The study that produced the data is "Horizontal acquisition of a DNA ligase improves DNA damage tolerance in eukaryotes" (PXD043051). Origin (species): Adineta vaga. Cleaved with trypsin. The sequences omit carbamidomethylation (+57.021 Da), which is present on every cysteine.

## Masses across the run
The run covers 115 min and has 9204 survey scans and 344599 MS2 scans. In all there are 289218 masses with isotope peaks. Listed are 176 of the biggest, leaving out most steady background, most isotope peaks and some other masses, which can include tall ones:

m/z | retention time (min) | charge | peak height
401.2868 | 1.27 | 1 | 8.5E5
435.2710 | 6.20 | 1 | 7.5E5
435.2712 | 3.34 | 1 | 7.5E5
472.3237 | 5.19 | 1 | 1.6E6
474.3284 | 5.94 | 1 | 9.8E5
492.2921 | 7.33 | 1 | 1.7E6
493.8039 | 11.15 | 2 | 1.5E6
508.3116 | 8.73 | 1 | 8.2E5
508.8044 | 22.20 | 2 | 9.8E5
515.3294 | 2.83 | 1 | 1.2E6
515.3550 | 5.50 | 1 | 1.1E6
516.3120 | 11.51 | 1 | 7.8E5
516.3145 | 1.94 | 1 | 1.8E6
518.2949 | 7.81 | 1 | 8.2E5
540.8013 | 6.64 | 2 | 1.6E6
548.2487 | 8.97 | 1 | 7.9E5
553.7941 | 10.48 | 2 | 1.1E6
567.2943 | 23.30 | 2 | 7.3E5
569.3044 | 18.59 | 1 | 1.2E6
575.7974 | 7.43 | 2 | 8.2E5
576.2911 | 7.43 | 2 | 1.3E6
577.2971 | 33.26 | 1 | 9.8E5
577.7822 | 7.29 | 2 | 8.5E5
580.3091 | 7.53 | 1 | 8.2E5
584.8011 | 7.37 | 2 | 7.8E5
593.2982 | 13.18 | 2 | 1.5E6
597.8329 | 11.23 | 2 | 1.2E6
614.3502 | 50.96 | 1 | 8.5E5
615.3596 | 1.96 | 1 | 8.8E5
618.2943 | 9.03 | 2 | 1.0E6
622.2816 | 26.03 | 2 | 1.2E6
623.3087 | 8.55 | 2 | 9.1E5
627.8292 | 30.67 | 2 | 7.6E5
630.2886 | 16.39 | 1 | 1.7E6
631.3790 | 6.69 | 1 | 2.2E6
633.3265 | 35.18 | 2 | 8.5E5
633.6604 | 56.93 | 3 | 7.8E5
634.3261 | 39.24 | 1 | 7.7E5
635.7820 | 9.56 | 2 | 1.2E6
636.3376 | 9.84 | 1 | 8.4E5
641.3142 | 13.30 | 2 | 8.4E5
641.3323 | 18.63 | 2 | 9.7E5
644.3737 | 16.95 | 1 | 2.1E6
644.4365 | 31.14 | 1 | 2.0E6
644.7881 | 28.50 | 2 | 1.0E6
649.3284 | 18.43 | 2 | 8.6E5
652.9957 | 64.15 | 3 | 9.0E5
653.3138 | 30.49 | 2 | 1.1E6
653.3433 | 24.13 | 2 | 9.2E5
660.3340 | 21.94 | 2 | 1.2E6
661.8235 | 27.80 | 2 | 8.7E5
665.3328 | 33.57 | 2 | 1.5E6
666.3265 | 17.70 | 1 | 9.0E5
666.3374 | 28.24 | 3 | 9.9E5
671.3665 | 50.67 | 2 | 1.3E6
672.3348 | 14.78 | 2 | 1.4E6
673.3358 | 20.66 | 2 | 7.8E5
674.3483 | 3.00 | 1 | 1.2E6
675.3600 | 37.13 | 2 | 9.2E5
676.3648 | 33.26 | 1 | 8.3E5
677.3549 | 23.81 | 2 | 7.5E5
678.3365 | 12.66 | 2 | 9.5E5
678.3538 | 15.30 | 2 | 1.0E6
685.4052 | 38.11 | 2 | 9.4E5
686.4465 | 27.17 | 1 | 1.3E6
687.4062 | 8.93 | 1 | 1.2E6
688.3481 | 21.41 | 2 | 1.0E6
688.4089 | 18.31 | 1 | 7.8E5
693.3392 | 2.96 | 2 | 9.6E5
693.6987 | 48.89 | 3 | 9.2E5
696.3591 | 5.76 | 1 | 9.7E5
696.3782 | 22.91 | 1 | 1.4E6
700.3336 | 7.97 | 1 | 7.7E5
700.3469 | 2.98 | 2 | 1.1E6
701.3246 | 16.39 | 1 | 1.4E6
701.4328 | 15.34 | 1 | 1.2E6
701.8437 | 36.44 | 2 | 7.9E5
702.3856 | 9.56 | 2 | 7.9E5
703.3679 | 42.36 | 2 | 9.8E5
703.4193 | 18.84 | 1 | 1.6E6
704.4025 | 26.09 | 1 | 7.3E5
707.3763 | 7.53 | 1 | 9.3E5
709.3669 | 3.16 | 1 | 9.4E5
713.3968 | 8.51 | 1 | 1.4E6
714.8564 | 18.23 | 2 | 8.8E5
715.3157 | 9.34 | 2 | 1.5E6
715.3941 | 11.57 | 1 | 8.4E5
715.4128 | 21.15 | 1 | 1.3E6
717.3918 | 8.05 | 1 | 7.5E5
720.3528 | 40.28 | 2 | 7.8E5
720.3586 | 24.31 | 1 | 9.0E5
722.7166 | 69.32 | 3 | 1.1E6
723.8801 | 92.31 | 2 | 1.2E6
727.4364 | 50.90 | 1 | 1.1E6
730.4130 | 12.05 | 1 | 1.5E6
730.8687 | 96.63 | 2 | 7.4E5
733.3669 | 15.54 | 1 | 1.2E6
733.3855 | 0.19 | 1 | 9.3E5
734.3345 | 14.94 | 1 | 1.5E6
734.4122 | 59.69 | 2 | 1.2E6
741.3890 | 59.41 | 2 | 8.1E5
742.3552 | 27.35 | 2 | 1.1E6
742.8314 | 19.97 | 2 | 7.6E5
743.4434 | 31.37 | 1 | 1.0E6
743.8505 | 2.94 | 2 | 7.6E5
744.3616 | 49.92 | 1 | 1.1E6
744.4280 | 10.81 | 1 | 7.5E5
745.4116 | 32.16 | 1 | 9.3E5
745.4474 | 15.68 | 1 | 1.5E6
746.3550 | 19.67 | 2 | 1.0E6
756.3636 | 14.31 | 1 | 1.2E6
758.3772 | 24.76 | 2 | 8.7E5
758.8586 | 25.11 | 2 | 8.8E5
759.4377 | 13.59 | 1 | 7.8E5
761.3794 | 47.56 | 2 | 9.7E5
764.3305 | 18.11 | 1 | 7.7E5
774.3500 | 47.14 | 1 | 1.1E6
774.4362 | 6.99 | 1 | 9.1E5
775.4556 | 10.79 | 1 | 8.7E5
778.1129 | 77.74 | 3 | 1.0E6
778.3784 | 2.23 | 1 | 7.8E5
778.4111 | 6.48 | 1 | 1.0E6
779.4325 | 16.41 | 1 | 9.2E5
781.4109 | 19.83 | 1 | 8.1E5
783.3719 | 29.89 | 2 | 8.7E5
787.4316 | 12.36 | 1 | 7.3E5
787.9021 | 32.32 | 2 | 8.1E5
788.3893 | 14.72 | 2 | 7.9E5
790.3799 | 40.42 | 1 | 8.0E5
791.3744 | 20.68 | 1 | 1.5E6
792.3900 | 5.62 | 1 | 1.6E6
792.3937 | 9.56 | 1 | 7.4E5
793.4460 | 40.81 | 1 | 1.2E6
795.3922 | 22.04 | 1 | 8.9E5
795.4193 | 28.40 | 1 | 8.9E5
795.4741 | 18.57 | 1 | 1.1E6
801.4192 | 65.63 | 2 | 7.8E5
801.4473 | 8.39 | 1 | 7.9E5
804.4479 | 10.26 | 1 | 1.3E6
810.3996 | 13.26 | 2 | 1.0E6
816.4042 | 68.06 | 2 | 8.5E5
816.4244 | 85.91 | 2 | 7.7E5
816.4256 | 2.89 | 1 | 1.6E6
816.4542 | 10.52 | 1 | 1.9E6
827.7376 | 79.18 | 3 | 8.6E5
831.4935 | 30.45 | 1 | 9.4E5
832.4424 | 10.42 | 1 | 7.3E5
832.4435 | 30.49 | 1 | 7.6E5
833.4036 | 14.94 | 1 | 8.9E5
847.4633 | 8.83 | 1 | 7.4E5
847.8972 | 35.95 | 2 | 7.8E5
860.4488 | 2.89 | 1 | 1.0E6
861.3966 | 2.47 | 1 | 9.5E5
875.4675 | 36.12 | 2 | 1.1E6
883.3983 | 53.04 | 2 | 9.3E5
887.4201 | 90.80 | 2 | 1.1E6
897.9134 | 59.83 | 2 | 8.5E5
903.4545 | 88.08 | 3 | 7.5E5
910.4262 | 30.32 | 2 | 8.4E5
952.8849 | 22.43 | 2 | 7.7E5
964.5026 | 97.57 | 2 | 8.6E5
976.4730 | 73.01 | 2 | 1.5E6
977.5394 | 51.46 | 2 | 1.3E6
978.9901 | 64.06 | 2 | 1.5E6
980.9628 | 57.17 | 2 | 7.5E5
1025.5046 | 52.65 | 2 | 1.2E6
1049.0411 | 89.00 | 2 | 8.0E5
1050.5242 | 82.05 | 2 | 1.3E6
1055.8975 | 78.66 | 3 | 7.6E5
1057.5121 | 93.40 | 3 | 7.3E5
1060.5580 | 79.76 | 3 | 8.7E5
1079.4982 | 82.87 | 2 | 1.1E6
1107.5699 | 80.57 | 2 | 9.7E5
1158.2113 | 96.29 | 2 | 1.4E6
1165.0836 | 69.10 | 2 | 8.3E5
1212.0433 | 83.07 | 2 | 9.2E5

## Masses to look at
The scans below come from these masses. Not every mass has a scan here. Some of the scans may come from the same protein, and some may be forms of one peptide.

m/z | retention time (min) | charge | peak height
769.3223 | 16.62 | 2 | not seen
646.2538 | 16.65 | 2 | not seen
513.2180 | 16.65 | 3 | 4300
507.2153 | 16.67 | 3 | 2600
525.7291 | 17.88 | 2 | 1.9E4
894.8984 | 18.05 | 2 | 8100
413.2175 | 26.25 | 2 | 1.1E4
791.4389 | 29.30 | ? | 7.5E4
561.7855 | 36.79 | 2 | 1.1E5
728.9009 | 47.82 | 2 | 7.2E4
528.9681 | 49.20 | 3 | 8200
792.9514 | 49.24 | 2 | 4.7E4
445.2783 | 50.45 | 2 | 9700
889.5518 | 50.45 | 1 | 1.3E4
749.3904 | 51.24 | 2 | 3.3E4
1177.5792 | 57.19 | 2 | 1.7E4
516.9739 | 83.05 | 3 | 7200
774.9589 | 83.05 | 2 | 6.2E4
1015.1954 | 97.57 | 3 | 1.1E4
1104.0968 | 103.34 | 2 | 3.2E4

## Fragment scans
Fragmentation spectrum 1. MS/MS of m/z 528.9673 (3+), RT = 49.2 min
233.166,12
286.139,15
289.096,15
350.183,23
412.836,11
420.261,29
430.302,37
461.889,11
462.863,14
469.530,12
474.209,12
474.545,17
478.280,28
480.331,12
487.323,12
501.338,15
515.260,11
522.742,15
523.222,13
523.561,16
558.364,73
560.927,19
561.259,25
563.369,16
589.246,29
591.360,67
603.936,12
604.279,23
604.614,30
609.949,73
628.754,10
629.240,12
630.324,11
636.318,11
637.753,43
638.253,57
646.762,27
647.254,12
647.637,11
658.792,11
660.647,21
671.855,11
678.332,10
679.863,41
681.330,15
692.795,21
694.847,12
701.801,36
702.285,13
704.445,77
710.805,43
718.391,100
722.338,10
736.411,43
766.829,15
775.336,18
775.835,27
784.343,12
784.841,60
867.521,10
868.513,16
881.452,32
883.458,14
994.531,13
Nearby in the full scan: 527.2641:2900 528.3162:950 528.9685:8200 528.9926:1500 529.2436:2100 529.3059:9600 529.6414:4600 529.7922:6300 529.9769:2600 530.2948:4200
Labelled peaks: 430.302 = y(4), 501.338 = y(5), 558.364 = y(6), 718.391 = y(7), 881.452 = y(8), 994.531 = y(9), 630.324 = y(11)²⁺, 679.863 = y(12)²⁺, 736.411 = y(13)²⁺, 591.360 = b(5), 704.445 = b(6), 867.521 = b(7), 563.369 = a(5), 289.096 = CGA internal, 478.280 = LVHQ internal
Proposed peptide: ILVHQIYCGAIIGK (99%)
From: a variant or close relative of K Homology domain-containing protein (EDS130_LOCUS15569, A0A814HVM7, Adineta ricciae)

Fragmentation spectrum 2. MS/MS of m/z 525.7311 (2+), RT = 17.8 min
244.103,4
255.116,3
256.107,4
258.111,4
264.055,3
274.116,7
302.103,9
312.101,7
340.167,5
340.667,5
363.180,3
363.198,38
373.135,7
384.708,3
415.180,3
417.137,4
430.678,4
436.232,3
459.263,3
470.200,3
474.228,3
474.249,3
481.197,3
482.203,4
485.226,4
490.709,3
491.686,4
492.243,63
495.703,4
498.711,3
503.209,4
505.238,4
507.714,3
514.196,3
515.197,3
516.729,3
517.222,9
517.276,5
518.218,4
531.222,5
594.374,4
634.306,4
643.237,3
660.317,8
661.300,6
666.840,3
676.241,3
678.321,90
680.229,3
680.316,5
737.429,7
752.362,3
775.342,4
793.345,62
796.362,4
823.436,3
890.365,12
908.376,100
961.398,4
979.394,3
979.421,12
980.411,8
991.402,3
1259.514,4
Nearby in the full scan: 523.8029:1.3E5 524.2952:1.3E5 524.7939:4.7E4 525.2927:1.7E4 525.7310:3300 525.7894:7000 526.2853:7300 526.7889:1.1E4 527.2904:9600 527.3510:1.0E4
Labelled peaks: 363.198 = y(3), 492.243 = y(4), 678.321 = y(5), 793.345 = y(6), 908.376 = y(7), 979.421 = y(8), 258.111 = b(3), 373.135 = b(4), 474.228 = y(4)-H2O, 660.317 = y(5)-H2O, 661.300 = y(5)-NH3, 775.342 = y(6)-H2O, 890.365 = y(7)-H2O, 961.398 = y(8)-H2O, 516.729 = p-H2O²⁺, 517.222 = p-NH3²⁺
Proposed peptide: AADDWESTR (99%)
From: Uncharacterized protein (B3G3W6, Adineta vaga)

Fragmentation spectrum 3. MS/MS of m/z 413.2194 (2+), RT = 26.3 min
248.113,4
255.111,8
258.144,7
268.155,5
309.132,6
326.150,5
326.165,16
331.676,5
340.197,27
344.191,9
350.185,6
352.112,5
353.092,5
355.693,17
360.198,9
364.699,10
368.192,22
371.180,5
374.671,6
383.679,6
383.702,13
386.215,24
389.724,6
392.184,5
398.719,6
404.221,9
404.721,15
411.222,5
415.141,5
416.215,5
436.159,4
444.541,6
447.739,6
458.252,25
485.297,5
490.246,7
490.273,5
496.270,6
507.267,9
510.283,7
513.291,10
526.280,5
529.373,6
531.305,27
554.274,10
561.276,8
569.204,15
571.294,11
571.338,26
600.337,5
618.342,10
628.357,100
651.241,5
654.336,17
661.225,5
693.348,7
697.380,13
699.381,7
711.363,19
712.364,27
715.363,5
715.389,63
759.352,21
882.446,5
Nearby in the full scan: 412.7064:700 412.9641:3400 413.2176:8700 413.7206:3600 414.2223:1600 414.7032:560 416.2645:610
Labelled peaks: 458.252 = y(3), 571.338 = y(4), 628.357 = y(5), 697.380 = y(6), 255.111 = b(3), 368.192 = b(4), 554.274 = b(5), 355.693 = b(6)²⁺, 350.185 = b(4)-H2O, 693.348 = b(6)-NH3, 340.197 = a(4), 526.280 = a(5), 404.221 = p-H2O²⁺, 513.291 = GLWR internal
Proposed peptide: QS(-18.01)GLWRP (75%)
From: K Homology domain-containing protein (EDS130_LOCUS15569, A0A814HVM7, Adineta ricciae), if the peptide is right

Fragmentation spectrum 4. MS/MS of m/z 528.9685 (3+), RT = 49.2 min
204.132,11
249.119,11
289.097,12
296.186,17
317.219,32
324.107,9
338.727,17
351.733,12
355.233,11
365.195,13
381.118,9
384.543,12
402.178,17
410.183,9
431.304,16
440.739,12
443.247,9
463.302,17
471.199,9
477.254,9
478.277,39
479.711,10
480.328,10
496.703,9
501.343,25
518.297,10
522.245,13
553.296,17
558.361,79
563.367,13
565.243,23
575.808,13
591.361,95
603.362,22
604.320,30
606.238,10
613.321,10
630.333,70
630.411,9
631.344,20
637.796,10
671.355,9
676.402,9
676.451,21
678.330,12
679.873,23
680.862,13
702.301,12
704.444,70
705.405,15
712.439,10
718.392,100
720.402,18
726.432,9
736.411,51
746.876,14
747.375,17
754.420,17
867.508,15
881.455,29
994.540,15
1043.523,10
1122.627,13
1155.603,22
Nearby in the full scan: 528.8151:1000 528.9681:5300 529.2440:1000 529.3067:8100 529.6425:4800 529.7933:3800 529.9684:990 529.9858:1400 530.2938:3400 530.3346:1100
The same precursor as scan 1 and at about the same time. Shared peaks include scan 1's y(5), y(6), y(7), y(8), y(9), y(11)²⁺, y(12)²⁺ and y(13)²⁺.
Labelled peaks: 204.132 = y(2), 317.219 = y(3), 501.343 = y(5), 558.361 = y(6), 718.392 = y(7), 881.455 = y(8), 994.540 = y(9), 630.333 = y(11)²⁺, 679.873 = y(12)²⁺, 736.411 = y(13)²⁺, 463.302 = b(4), 591.361 = b(5), 296.186 = b(5)²⁺, 704.444 = b(6), 867.508 = b(7), 1155.603 = b(10), 553.296 = y(10)-NH3²⁺, 671.355 = y(12)-NH3²⁺, 563.367 = a(5), 676.451 = a(6), 289.097 = CGA internal, 355.233 = GAII internal, 365.195 = VHQ internal, 402.178 = CGAI internal, 478.277 = LVHQ internal, 565.243 = QIYC internal
Proposed peptide: ILVHQIYCGAIIGK (99%)
From: a variant or close relative of K Homology domain-containing protein (EDS130_LOCUS15569, A0A814HVM7, Adineta ricciae)

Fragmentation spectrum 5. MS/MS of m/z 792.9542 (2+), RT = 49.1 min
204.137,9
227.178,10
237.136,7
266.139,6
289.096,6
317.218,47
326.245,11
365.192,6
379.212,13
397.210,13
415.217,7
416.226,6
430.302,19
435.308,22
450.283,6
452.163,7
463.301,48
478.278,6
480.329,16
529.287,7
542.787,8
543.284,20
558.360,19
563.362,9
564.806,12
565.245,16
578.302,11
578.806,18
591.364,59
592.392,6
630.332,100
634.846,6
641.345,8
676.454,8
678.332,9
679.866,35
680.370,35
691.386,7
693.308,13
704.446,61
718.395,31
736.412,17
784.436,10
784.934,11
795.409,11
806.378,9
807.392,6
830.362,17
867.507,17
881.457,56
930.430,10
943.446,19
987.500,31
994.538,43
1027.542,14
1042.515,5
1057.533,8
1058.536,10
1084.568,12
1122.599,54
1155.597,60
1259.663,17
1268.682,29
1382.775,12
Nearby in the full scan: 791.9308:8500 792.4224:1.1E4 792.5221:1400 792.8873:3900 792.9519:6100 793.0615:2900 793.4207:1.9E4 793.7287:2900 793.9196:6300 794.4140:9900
Same neutral mass as scan 4, in a different charge state and at about the same time. Recurring here: that scan's y(3), y(6), y(7), y(8), y(9), y(11)²⁺, y(12)²⁺ and y(13)²⁺.
Labelled peaks: 204.137 = y(2), 317.218 = y(3), 430.302 = y(4), 558.360 = y(6), 718.395 = y(7), 881.457 = y(8), 994.538 = y(9), 1122.599 = y(10), 1259.663 = y(11), 630.332 = y(11)²⁺, 679.866 = y(12)²⁺, 736.412 = y(13)²⁺, 227.178 = b(2), 326.245 = b(3), 463.301 = b(4), 591.364 = b(5), 704.446 = b(6), 867.507 = b(7), 1027.542 = b(8), 1084.568 = b(9), 542.787 = b(9)²⁺, 1155.597 = b(10), 578.302 = b(10)²⁺, 1268.682 = b(11), 634.846 = b(11)²⁺, 691.386 = b(12)²⁺, 435.308 = a(4), 676.454 = a(6), 784.436 = p-NH3²⁺, 237.136 = VH internal, 289.096 = CGA internal, 365.192 = VHQ internal, 379.212 = HQI internal, 452.163 = YCGA internal, 478.278 = LVHQ internal, 565.245 = QIYC internal, 680.370 = y(12)²⁺ isotope, 784.934 = p-NH3²⁺ isotope
Proposed peptide: ILVHQIYCGAIIGK (99%)
From: a variant or close relative of K Homology domain-containing protein (EDS130_LOCUS15569, A0A814HVM7, Adineta ricciae)

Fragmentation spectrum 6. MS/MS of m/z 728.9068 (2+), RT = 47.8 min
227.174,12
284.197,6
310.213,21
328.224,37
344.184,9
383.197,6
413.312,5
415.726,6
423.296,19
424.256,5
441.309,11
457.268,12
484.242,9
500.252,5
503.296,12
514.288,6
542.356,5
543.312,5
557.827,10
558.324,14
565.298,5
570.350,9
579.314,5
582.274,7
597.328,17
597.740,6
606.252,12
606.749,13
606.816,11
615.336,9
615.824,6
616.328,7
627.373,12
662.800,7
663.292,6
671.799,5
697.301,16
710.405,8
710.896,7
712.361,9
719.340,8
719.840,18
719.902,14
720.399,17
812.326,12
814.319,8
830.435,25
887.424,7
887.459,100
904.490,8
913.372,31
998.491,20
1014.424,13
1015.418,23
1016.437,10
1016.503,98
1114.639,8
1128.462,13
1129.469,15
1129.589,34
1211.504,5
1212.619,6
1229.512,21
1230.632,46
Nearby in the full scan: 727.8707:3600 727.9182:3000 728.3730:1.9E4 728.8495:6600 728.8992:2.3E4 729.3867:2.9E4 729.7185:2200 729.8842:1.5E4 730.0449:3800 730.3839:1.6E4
Labelled peaks: 503.296 = y(4), 830.435 = y(7), 415.726 = y(7)²⁺, 887.459 = y(8), 1016.503 = y(9), 1129.589 = y(10), 565.298 = y(10)²⁺, 1230.632 = y(11), 615.824 = y(11)²⁺, 227.174 = b(2), 328.224 = b(3), 441.309 = b(4), 570.350 = b(5), 627.373 = b(6), 712.361 = y(6)-NH3, 998.491 = y(9)-H2O, 1212.619 = y(11)-H2O, 606.816 = y(11)-H2O²⁺, 310.213 = b(3)-H2O, 423.296 = b(4)-H2O, 710.405 = b(7)-H2O, 413.312 = a(4), 542.356 = a(5), 719.902 = p-H2O²⁺, 720.399 = p-NH3²⁺, 344.184 = TIE internal, 457.268 = ITIE internal, 616.328 = y(11)²⁺ isotope
Proposed peptide: IITIEGTPEQISR (99%)
From: K Homology domain-containing protein (EDS130_LOCUS15569, A0A814HVM7, Adineta ricciae)
Likely interfering peptide: LLTNTTDDFEMR, charge 2, m/z 728.35; its peaks: 543.312 = b(5), 582.274 = y(4), 697.301 = y(5), 812.326 = y(6), 913.372 = y(7), 1014.424 = y(8), 1128.462 = y(9), 1229.512 = y(10)

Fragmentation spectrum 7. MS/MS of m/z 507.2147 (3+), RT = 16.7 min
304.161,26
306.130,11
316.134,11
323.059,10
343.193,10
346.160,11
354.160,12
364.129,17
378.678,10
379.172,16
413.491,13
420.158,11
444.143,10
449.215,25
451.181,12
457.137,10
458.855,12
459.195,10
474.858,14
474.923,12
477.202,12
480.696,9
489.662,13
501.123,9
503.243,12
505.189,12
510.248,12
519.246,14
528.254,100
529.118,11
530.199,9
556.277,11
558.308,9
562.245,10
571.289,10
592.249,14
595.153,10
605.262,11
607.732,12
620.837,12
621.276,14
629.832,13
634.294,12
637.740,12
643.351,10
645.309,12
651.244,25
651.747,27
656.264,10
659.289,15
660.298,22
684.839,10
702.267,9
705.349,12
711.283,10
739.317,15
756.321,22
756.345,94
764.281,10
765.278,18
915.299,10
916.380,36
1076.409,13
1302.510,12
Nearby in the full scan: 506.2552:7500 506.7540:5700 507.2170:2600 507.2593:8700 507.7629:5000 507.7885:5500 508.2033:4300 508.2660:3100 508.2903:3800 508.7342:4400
Labelled peaks: 304.161 = y(2), 528.254 = y(4), 659.289 = y(5), 756.345 = y(6), 378.678 = y(6)²⁺, 916.380 = y(7), 1076.409 = y(8), 764.281 = b(6), 510.248 = y(4)-H2O, 739.317 = y(6)-NH3, 530.199 = y(8)-NH3²⁺, 702.267 = y(11)-NH3²⁺, 316.134 = PMS internal, 505.189 = FS(-18.01)QC internal
Proposed peptide: VFS(-18.01)QCCPMSHER (85%)
From: K Homology domain-containing protein (EDS130_LOCUS15569, A0A814HVM7, Adineta ricciae)

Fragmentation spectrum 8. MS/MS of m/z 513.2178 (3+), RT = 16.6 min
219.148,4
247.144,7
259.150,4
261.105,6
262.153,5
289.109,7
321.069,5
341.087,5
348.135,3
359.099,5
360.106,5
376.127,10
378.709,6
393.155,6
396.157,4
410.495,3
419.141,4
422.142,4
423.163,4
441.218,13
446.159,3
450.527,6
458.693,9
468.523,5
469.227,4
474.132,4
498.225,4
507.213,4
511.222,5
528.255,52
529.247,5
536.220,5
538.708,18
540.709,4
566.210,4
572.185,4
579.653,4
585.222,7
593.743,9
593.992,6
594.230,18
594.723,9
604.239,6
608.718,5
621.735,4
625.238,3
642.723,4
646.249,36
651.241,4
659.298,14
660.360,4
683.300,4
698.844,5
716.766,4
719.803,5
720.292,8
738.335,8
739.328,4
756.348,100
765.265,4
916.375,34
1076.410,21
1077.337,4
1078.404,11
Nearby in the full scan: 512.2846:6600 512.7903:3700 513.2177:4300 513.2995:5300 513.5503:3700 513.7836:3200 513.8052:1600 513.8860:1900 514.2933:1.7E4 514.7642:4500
Relative to scan 7, this peptide measures about 18.01 Da heavier. The peaks in common include scan 7's y(4), y(5), y(6), y(7) and y(8).
Labelled peaks: 441.218 = y(3), 528.255 = y(4), 659.298 = y(5), 756.348 = y(6), 916.375 = y(7), 458.693 = y(7)²⁺, 1076.410 = y(8), 538.708 = y(8)²⁺, 646.249 = y(10)²⁺, 247.144 = b(2), 511.222 = y(4)-NH3, 738.335 = y(6)-H2O, 739.328 = y(6)-NH3, 593.743 = y(9)-H2O²⁺, 594.230 = y(9)-NH3²⁺, 765.265 = b(6)-NH3, 219.148 = a(2), 507.213 = p-H2O³⁺, 321.069 = CC internal, 376.127 = SQC internal
Proposed peptide: VFSQCCPMSHER (99%)
From: K Homology domain-containing protein (EDS130_LOCUS15569, A0A814HVM7, Adineta ricciae)

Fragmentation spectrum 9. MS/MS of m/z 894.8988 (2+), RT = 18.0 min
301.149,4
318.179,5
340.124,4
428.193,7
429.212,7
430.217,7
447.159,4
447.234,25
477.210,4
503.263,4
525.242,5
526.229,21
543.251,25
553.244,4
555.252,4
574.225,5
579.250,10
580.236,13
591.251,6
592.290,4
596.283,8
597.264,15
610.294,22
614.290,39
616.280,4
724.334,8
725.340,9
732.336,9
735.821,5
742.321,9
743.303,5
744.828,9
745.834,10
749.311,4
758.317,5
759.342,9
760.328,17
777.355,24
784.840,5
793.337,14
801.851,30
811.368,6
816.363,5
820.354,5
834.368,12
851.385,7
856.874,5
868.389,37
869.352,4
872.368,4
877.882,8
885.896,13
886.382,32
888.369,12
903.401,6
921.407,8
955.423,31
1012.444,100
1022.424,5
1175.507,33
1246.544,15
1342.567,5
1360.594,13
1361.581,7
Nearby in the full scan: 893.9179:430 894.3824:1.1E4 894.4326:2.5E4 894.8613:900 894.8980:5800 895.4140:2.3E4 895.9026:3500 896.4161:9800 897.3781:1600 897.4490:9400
Labelled peaks: 447.234 = y(5), 610.294 = y(6), 724.334 = y(7), 811.368 = y(8), 868.389 = y(9), 955.423 = y(10), 1012.444 = y(11), 1175.507 = y(12), 1246.544 = y(13), 1360.594 = y(14), 744.828 = y(15)²⁺, 801.851 = y(16)²⁺, 851.385 = y(17)²⁺, 301.149 = b(3), 429.212 = b(4), 543.251 = b(5), 614.290 = b(6), 777.355 = b(7), 834.368 = b(8), 921.407 = b(9), 1342.567 = b(13), 592.290 = y(6)-H2O, 579.250 = y(12)-H2O²⁺, 735.821 = y(15)-H2O²⁺, 793.337 = y(16)-NH3²⁺, 525.242 = b(5)-H2O, 526.229 = b(5)-NH3, 596.283 = b(6)-H2O, 597.264 = b(6)-NH3, 759.342 = b(7)-H2O, 760.328 = b(7)-NH3, 816.363 = b(8)-H2O, 903.401 = b(9)-H2O, 885.896 = p-H2O²⁺, 886.382 = p-NH3²⁺, 477.210 = QNAY internal
Proposed peptide: SVNQNAYGSGSNYGGTGR (99%)
From: Uncharacterized protein (B3G3W6, Adineta vaga)

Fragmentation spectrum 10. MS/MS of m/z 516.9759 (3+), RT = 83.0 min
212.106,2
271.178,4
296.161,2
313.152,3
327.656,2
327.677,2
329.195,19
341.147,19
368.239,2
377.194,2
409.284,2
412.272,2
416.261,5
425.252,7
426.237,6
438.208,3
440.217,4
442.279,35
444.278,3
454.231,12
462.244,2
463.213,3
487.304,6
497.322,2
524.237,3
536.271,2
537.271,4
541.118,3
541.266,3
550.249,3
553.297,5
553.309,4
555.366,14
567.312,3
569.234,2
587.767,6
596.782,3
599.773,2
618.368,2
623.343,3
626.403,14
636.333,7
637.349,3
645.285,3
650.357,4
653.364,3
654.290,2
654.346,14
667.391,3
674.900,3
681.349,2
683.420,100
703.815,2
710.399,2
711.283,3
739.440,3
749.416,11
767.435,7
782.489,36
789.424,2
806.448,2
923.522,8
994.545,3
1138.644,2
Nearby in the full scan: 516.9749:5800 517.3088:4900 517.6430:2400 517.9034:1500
Labelled peaks: 329.195 = y(3), 442.279 = y(4), 555.366 = y(5), 626.403 = y(6), 683.420 = y(7), 782.489 = y(8), 1138.644 = y(11), 618.368 = y(12)²⁺, 674.900 = y(13)²⁺, 654.346 = b(6), 767.435 = b(7), 923.522 = b(9), 994.545 = b(10), 425.252 = y(4)-NH3, 636.333 = b(6)-H2O, 749.416 = b(7)-H2O, 739.440 = a(7), 212.106 = PN internal, 341.147 = PNE internal, 426.237 = TLPN internal, 454.231 = LPNE internal, 553.297 = PNELV internal
Proposed peptide: VTLPNELVGAIIGPR (99%)
From: K Homology domain-containing protein (EDS130_LOCUS15569, A0A814HVM7, Adineta ricciae)

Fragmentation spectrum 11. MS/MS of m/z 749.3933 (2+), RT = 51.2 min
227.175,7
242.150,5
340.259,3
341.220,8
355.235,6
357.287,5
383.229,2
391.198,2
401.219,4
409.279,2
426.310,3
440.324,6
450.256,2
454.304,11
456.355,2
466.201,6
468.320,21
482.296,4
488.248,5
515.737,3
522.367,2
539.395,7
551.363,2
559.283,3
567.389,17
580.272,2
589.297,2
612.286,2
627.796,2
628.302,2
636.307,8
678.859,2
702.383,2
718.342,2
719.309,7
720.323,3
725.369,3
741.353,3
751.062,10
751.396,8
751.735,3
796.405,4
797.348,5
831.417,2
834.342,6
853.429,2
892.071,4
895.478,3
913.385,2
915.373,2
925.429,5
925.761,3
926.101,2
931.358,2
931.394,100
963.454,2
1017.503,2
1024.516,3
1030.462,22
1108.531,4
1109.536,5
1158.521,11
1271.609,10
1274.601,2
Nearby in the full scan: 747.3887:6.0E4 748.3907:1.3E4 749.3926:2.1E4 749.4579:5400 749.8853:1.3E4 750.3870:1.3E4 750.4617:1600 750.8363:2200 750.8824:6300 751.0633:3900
Labelled peaks: 401.219 = y(3), 488.248 = y(4), 559.283 = y(5), 719.309 = y(6), 834.342 = y(7), 931.394 = y(8), 466.201 = y(8)²⁺, 1030.462 = y(9), 515.737 = y(9)²⁺, 1158.521 = y(10), 1271.609 = y(11), 636.307 = y(11)²⁺, 227.175 = b(2), 340.259 = b(3), 468.320 = b(4), 567.389 = b(5), 913.385 = y(8)-H2O, 627.796 = y(11)-NH3²⁺, 440.324 = a(4), 539.395 = a(5), 242.150 = IQ internal, 341.220 = IQV internal, 355.235 = IIQ internal, 454.304 = IIQV internal, 628.302 = y(11)-NH3²⁺ isotope
Proposed peptide: IIIQVPDCASPER (99%)
From: a variant or close relative of K Homology domain-containing protein (EDS130_LOCUS15569, A0A814HVM7, Adineta ricciae)

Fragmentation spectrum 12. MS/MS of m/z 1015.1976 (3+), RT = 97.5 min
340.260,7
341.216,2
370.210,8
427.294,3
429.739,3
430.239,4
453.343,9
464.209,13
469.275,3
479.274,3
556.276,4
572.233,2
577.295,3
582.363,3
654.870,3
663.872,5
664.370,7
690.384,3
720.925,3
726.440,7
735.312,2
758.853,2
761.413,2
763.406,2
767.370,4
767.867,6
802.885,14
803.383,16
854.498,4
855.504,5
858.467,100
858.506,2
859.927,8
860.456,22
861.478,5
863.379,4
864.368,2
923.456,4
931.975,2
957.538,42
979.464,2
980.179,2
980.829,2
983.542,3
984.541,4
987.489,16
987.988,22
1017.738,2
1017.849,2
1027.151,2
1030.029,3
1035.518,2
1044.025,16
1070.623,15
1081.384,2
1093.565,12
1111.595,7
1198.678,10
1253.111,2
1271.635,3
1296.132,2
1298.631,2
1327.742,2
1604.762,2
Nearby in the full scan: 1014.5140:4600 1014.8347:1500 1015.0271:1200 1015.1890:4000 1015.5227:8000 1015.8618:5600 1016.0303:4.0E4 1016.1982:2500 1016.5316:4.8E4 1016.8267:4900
Labelled peaks: none
Proposed peptide: none found

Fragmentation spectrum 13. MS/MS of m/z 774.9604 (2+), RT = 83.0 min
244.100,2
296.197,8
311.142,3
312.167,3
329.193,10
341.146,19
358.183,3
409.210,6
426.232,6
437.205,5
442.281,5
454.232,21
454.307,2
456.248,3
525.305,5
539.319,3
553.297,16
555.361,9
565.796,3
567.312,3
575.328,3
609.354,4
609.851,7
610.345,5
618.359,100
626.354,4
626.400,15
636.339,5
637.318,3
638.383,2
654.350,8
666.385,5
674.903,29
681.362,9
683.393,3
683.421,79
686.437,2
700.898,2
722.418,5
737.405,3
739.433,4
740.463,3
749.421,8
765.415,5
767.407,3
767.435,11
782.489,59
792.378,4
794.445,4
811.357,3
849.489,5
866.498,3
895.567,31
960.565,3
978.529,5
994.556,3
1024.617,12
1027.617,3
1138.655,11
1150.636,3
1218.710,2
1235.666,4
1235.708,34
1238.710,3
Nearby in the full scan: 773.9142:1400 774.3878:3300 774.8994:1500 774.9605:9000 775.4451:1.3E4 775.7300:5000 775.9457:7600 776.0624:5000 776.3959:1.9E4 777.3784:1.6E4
The same neutral mass as scan 10, in a different charge state and at about the same time. The peaks in common include that scan's y(4), y(5), y(6), y(7), y(8), y(11), y(12)²⁺ and y(13)²⁺.
Labelled peaks: 329.193 = y(3), 442.281 = y(4), 555.361 = y(5), 626.400 = y(6), 683.421 = y(7), 782.489 = y(8), 895.567 = y(9), 1024.617 = y(10), 1138.655 = y(11), 1235.708 = y(12), 618.359 = y(12)²⁺, 674.903 = y(13)²⁺, 525.305 = b(5), 654.350 = b(6), 767.435 = b(7), 866.498 = b(8), 994.556 = b(10), 312.167 = y(3)-NH3, 609.354 = y(12)-H2O²⁺, 609.851 = y(12)-NH3²⁺, 296.197 = b(3)-H2O, 636.339 = b(6)-H2O, 637.318 = b(6)-NH3, 749.421 = b(7)-H2O, 626.354 = a(6), 739.433 = a(7), 341.146 = PNE internal, 426.232 = TLPN internal, 454.232 = LPNE internal, 456.248 = NELV internal, 553.297 = PNELV internal
Proposed peptide: VTLPNELVGAIIGPR (99%)
From: K Homology domain-containing protein (EDS130_LOCUS15569, A0A814HVM7, Adineta ricciae)

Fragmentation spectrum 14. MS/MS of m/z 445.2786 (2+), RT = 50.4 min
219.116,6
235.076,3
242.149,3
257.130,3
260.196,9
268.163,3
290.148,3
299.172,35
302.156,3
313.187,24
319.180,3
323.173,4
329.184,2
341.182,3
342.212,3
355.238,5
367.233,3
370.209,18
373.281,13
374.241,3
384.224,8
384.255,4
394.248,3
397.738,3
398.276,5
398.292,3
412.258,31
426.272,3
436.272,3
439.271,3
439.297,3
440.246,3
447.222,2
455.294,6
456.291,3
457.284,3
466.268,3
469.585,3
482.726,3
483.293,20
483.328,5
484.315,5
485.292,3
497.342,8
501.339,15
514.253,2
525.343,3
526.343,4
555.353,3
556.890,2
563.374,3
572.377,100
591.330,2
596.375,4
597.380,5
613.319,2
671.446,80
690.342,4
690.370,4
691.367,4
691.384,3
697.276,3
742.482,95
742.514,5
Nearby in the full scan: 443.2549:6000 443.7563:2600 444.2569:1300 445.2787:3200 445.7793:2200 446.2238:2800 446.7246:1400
Labelled peaks: 260.196 = y(2), 373.281 = y(3), 501.339 = y(4), 572.377 = y(5), 671.446 = y(6), 742.482 = y(7), 219.116 = b(2), 483.328 = y(4)-H2O, 484.315 = y(4)-NH3, 555.353 = y(5)-NH3, 436.272 = p-H2O²⁺, 242.149 = QL internal, 299.172 = VAQ internal, 313.187 = AQL internal, 370.209 = AVAQ internal, 412.258 = VAQL internal, 426.272 = AQLI internal
Proposed peptide: FAVAQLIK (95%)
From: Uncharacterized protein (B3G3W6, Adineta vaga)

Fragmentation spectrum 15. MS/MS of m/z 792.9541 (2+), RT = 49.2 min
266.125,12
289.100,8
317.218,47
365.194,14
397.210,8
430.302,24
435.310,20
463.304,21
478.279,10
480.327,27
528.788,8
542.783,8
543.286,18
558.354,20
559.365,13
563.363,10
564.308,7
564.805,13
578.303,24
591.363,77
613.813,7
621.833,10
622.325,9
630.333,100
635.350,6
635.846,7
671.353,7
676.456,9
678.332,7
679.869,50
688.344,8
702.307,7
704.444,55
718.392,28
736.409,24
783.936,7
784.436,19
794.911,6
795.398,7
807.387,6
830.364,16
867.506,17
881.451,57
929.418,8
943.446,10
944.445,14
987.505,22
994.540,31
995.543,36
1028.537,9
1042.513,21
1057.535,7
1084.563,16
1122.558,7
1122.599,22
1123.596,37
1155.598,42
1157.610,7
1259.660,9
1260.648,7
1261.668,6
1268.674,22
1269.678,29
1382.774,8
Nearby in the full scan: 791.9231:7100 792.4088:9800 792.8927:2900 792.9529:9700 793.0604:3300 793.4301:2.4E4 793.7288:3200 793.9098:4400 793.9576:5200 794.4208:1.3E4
Same precursor as scan 5 and at about the same time. Recurring here: scan 5's y(7), y(8), y(9), y(10), y(11), y(11)²⁺, y(12)²⁺ and y(13)²⁺.
Labelled peaks: 317.218 = y(3), 430.302 = y(4), 558.354 = y(6), 718.392 = y(7), 881.451 = y(8), 994.540 = y(9), 1122.599 = y(10), 1259.660 = y(11), 630.333 = y(11)²⁺, 679.869 = y(12)²⁺, 736.409 = y(13)²⁺, 463.304 = b(4), 591.363 = b(5), 704.444 = b(6), 867.506 = b(7), 1084.563 = b(9), 542.783 = b(9)²⁺, 1155.598 = b(10), 578.303 = b(10)²⁺, 1268.674 = b(11), 671.353 = y(12)-NH3²⁺, 435.310 = a(4), 563.363 = a(5), 676.456 = a(6), 783.936 = p-H2O²⁺, 784.436 = p-NH3²⁺, 266.125 = HQ internal, 365.194 = VHQ internal, 478.279 = LVHQ internal, 995.543 = y(9) isotope, 1269.678 = b(11) isotope
Proposed peptide: ILVHQIYCGAIIGK (99%)
From: a variant or close relative of K Homology domain-containing protein (EDS130_LOCUS15569, A0A814HVM7, Adineta ricciae)

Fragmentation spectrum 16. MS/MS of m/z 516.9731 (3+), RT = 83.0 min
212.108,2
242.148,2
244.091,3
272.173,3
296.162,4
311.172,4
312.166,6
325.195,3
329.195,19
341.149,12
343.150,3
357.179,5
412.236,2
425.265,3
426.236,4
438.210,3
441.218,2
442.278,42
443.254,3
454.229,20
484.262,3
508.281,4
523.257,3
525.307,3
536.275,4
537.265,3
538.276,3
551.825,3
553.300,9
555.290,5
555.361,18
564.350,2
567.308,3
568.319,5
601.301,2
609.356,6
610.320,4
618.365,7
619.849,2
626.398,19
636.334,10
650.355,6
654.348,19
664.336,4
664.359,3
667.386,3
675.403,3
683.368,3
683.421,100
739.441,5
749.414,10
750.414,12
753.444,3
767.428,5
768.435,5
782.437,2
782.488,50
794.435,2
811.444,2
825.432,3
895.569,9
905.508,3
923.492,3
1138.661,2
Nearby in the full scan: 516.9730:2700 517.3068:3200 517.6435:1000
Same precursor as scan 10 and at about the same time. The peaks in common include that scan's y(3), y(4), y(5), y(6), y(7), y(8), y(11) and y(12)²⁺.
Labelled peaks: 272.173 = y(2), 329.195 = y(3), 442.278 = y(4), 555.361 = y(5), 626.398 = y(6), 683.421 = y(7), 782.488 = y(8), 895.569 = y(9), 1138.661 = y(11), 618.365 = y(12)²⁺, 525.307 = b(5), 654.348 = b(6), 767.428 = b(7), 312.166 = y(3)-NH3, 609.356 = y(12)-H2O²⁺, 508.281 = b(5)-NH3, 636.334 = b(6)-H2O, 749.414 = b(7)-H2O, 750.414 = b(7)-NH3, 905.508 = b(9)-H2O, 739.441 = a(7), 244.091 = NE internal, 341.149 = PNE internal, 357.179 = NEL internal, 426.236 = TLPN internal, 454.229 = LPNE internal, 553.300 = PNELV internal, 610.320 = PNELVG internal
Proposed peptide: VTLPNELVGAIIGPR (99%)
From: K Homology domain-containing protein (EDS130_LOCUS15569, A0A814HVM7, Adineta ricciae)

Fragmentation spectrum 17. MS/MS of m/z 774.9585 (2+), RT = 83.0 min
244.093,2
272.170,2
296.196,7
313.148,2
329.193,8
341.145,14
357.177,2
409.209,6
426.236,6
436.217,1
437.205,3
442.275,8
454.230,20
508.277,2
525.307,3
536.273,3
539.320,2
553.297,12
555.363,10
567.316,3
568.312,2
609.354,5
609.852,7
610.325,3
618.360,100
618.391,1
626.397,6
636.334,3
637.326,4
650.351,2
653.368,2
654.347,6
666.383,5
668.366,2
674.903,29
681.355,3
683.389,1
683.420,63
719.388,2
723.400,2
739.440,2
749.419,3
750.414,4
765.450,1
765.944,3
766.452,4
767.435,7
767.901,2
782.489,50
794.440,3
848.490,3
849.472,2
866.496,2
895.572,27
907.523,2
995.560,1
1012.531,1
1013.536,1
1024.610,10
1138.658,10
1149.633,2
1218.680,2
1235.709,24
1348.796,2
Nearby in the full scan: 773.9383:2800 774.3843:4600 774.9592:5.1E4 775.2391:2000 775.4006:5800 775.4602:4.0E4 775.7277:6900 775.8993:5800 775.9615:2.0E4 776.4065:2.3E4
Same neutral mass as scan 10, in a different charge state and at about the same time. Recurring here: that scan's y(4), y(5), y(6), y(7), y(8), y(11), y(12)²⁺ and y(13)²⁺.
Labelled peaks: 272.170 = y(2), 329.193 = y(3), 442.275 = y(4), 555.363 = y(5), 626.397 = y(6), 683.420 = y(7), 782.489 = y(8), 895.572 = y(9), 1024.610 = y(10), 1138.658 = y(11), 1235.709 = y(12), 618.360 = y(12)²⁺, 1348.796 = y(13), 674.903 = y(13)²⁺, 525.307 = b(5), 654.347 = b(6), 767.435 = b(7), 866.496 = b(8), 1218.680 = y(12)-NH3, 609.354 = y(12)-H2O²⁺, 609.852 = y(12)-NH3²⁺, 296.196 = b(3)-H2O, 508.277 = b(5)-NH3, 636.334 = b(6)-H2O, 637.326 = b(6)-NH3, 749.419 = b(7)-H2O, 750.414 = b(7)-NH3, 848.490 = b(8)-H2O, 849.472 = b(8)-NH3, 739.440 = a(7), 765.944 = p-H2O²⁺, 766.452 = p-NH3²⁺, 244.093 = NE internal, 341.145 = PNE internal, 357.177 = NEL internal, 426.236 = TLPN internal, 454.230 = LPNE internal, 553.297 = PNELV internal
Proposed peptide: VTLPNELVGAIIGPR (99%)
From: K Homology domain-containing protein (EDS130_LOCUS15569, A0A814HVM7, Adineta ricciae)

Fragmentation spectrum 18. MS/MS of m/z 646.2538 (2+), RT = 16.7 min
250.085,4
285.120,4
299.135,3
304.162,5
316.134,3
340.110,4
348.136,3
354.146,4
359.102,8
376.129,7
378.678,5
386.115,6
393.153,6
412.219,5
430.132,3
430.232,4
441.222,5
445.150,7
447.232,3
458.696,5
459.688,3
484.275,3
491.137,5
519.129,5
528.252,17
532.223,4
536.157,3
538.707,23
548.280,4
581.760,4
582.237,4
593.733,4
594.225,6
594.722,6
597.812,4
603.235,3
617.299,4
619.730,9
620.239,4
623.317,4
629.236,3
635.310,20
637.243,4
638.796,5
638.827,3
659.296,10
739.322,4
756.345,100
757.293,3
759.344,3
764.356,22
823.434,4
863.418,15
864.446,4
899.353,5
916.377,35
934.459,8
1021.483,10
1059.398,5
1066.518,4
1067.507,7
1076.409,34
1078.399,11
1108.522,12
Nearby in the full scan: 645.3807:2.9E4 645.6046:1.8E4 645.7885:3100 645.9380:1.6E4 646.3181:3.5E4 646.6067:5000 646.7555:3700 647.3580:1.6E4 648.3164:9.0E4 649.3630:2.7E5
Compared with scan 8, the neutral mass is about 246.14 Da lighter. Recurring here: that scan's y(3), y(4), y(5), y(6), y(7), y(7)²⁺, y(8) and y(8)²⁺.
Labelled peaks: 304.162 = y(2), 441.222 = y(3), 528.252 = y(4), 659.296 = y(5), 756.345 = y(6), 378.678 = y(6)²⁺, 916.377 = y(7), 458.696 = y(7)²⁺, 1076.409 = y(8), 538.707 = y(8)²⁺, 376.129 = b(3), 536.157 = b(4), 739.322 = y(6)-NH3, 899.353 = y(7)-NH3, 593.733 = y(9)-H2O²⁺, 594.225 = y(9)-NH3²⁺, 359.102 = b(3)-NH3, 519.129 = b(4)-NH3, 348.136 = a(3), 637.243 = p-H2O²⁺, 316.134 = PMS internal, 582.237 = PMSHE internal, 594.722 = y(9)-NH3²⁺ isotope
Proposed peptide: SQCCPMSHER (99%)
From: K Homology domain-containing protein (EDS130_LOCUS15569, A0A814HVM7, Adineta ricciae)

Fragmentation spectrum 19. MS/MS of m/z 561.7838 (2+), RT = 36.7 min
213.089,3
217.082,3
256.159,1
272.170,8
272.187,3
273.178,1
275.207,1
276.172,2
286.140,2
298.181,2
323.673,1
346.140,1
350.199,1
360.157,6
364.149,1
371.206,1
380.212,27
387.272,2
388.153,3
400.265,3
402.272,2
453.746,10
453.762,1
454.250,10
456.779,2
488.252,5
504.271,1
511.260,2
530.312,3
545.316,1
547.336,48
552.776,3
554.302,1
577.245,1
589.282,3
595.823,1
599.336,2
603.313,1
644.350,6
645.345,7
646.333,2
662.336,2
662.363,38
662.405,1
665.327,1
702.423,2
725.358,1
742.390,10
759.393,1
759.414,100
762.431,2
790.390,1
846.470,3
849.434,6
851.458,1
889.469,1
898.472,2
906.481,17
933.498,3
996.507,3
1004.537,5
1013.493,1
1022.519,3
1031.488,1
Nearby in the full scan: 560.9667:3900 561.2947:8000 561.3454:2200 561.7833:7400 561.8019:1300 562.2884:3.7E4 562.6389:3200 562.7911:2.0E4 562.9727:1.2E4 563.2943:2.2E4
Labelled peaks: 272.170 = y(2), 400.265 = y(3), 547.336 = y(4), 662.363 = y(5), 759.414 = y(6), 380.212 = y(6)²⁺, 906.481 = y(7), 453.746 = y(7)²⁺, 511.260 = y(8)²⁺, 217.082 = b(2), 364.149 = b(3), 530.312 = y(4)-NH3, 644.350 = y(5)-H2O, 645.345 = y(5)-NH3, 742.390 = y(6)-NH3, 371.206 = y(6)-H2O²⁺, 889.469 = y(7)-NH3, 346.140 = b(3)-H2O, 552.776 = p-H2O²⁺, 213.089 = PD internal, 276.172 = FK internal, 360.157 = DFP internal, 488.252 = PDFK internal, 454.250 = y(7)²⁺ isotope
Proposed peptide: TDFPDFKPR (99%)
From: Uncharacterized protein (B3G3W6, Adineta vaga)

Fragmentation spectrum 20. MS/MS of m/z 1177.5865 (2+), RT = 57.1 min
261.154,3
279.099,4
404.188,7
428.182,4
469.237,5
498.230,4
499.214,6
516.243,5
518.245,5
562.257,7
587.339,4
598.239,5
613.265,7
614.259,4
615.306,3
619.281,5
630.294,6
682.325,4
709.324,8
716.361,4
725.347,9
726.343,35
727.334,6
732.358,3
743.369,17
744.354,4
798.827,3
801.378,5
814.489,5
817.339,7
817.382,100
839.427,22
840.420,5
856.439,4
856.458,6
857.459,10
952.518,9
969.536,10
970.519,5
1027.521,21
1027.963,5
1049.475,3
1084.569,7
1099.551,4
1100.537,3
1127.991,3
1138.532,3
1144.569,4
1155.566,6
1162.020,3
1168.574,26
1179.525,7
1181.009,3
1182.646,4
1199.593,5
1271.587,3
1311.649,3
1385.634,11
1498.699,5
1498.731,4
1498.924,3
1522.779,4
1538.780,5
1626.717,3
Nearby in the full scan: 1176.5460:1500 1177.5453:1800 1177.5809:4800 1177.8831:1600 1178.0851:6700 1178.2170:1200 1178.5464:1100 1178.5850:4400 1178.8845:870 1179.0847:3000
Labelled peaks: 404.188 = y(4), 562.257 = y(6), 619.281 = y(7), 817.382 = y(9), 1027.521 = y(11), 1155.566 = y(12), 1385.634 = y(14), 1498.699 = y(15), 516.243 = b(5), 630.294 = b(6), 743.369 = b(7), 856.458 = b(8), 969.536 = b(9), 1084.569 = b(10), 1199.593 = b(11), 1138.532 = y(12)-NH3, 428.182 = b(4)-NH3, 498.230 = b(5)-H2O, 499.214 = b(5)-NH3, 613.265 = b(6)-NH3, 725.347 = b(7)-H2O, 726.343 = b(7)-NH3, 839.427 = b(8)-NH3, 952.518 = b(9)-NH3, 1168.574 = p-H2O²⁺
Proposed peptide: QTTNANIIIDDQPIPTGTGGGDR (99%)
From: K Homology domain-containing protein (EDS130_LOCUS15569, A0A814HVM7, Adineta ricciae)

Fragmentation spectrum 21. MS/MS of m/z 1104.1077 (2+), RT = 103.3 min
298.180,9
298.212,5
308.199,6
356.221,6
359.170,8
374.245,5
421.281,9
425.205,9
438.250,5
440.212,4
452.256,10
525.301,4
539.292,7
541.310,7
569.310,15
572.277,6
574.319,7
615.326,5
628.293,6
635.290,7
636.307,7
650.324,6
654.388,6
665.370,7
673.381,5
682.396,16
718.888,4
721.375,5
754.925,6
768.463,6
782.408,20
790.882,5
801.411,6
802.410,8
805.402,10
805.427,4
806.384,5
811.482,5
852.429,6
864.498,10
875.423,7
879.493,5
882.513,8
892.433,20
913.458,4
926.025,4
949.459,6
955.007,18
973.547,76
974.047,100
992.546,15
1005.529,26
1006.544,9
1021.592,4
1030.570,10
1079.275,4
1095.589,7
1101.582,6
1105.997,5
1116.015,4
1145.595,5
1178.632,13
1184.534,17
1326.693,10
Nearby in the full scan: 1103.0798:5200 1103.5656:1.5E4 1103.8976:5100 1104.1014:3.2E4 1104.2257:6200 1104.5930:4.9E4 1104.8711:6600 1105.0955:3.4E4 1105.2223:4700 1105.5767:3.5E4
Labelled peaks: 425.205 = y(3), 572.277 = y(4), 782.408 = y(6), 1178.632 = y(9), 973.547 = y(16)²⁺, 359.170 = b(3), 569.310 = b(5), 682.396 = b(6), 882.513 = b(8), 665.370 = b(6)-NH3, 864.498 = b(8)-H2O, 1095.589 = p-NH3²⁺, 308.199 = PPL internal, 421.281 = PPLI internal, 636.307 = PIFYD internal, 974.047 = y(16)²⁺ isotope
Proposed peptide: NFPPLISIFPWLPIFYDK (98%)
From: Uncharacterized protein (B3G3W6, Adineta vaga)

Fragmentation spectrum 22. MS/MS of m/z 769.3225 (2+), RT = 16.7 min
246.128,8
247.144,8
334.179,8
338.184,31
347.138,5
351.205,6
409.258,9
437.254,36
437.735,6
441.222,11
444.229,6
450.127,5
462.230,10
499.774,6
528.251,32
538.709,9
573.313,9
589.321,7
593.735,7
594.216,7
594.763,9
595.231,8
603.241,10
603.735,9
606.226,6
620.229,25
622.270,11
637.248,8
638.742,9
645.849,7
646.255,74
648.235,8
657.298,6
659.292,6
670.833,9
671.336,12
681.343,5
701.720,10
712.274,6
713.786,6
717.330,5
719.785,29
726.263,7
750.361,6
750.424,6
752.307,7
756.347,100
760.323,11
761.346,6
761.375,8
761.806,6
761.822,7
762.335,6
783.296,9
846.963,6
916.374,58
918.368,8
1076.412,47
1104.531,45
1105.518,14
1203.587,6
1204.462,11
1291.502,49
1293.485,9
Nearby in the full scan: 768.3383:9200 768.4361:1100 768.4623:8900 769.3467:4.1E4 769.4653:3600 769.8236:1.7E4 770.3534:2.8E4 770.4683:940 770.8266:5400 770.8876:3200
Same neutral mass as scan 8, in a different charge state and at about the same time. Shared peaks include scan 8's y(3), y(4), y(5), y(6), y(7), y(8), y(8)²⁺ and y(10)²⁺.
Labelled peaks: 441.222 = y(3), 528.251 = y(4), 659.292 = y(5), 756.347 = y(6), 916.374 = y(7), 1076.412 = y(8), 538.709 = y(8)²⁺, 1204.462 = y(9), 1291.502 = y(10), 646.255 = y(10)²⁺, 719.785 = y(11)²⁺, 247.144 = b(2), 334.179 = b(3), 462.230 = b(4), 622.270 = b(5), 593.735 = y(9)-H2O²⁺, 594.216 = y(9)-NH3²⁺, 637.248 = y(10)-H2O²⁺, 444.229 = b(4)-H2O, 760.323 = p-H2O²⁺
Proposed peptide: VFSQCCPMSHER (99%)
From: K Homology domain-containing protein (EDS130_LOCUS15569, A0A814HVM7, Adineta ricciae)

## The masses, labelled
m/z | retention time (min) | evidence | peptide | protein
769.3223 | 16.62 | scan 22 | VFSQCCPMSHER | K Homology domain-containing protein (A0A814HVM7)
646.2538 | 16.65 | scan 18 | SQCCPMSHER | K Homology domain-containing protein (A0A814HVM7)
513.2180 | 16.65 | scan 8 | VFSQCCPMSHER | K Homology domain-containing protein (A0A814HVM7)
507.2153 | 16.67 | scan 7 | VFS(-18.01)QCCPMSHER | K Homology domain-containing protein (A0A814HVM7)
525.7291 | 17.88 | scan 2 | AADDWESTR | Uncharacterized protein (B3G3W6)
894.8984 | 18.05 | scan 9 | SVNQNAYGSGSNYGGTGR | Uncharacterized protein (B3G3W6)
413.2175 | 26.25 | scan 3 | QS(-18.01)GLWRP (uncertain) | K Homology domain-containing protein (A0A814HVM7), if the peptide is right
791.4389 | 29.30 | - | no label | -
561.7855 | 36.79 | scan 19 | TDFPDFKPR | Uncharacterized protein (B3G3W6)
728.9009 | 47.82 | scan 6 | IITIEGTPEQISR | K Homology domain-containing protein (A0A814HVM7)
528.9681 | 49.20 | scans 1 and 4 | ILVHQIYCGAIIGK | a variant or close relative of K Homology domain-containing protein (A0A814HVM7)
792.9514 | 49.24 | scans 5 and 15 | ILVHQIYCGAIIGK | a variant or close relative of K Homology domain-containing protein (A0A814HVM7)
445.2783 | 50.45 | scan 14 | FAVAQLIK | Uncharacterized protein (B3G3W6)
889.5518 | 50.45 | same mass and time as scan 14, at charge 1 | FAVAQLIK | Uncharacterized protein (B3G3W6)
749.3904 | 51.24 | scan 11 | IIIQVPDCASPER | a variant or close relative of K Homology domain-containing protein (A0A814HVM7)
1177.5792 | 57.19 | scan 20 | QTTNANIIIDDQPIPTGTGGGDR | K Homology domain-containing protein (A0A814HVM7)
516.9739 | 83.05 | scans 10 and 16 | VTLPNELVGAIIGPR | K Homology domain-containing protein (A0A814HVM7)
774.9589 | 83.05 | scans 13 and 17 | VTLPNELVGAIIGPR | K Homology domain-containing protein (A0A814HVM7)
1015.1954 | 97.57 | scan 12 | no label | -
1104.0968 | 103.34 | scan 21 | NFPPLISIFPWLPIFYDK | Uncharacterized protein (B3G3W6)

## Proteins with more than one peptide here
- Scans 1, 4, 5, 6, 7, 8, 10, 11, 13, 15, 16, 17, 18, 20 and 22: 7 peptides of K Homology domain-containing protein (EDS130_LOCUS15569, A0A814HVM7, Adineta ricciae) or of its close relatives. Scan 3 may belong here too.
- Scans 2, 9, 14, 19 and 21: 5 peptides of Uncharacterized protein (B3G3W6, Adineta vaga). These scans cover residues 11-19, 87-104, 132-139, 194-202 and 219-236 of its 252 residues.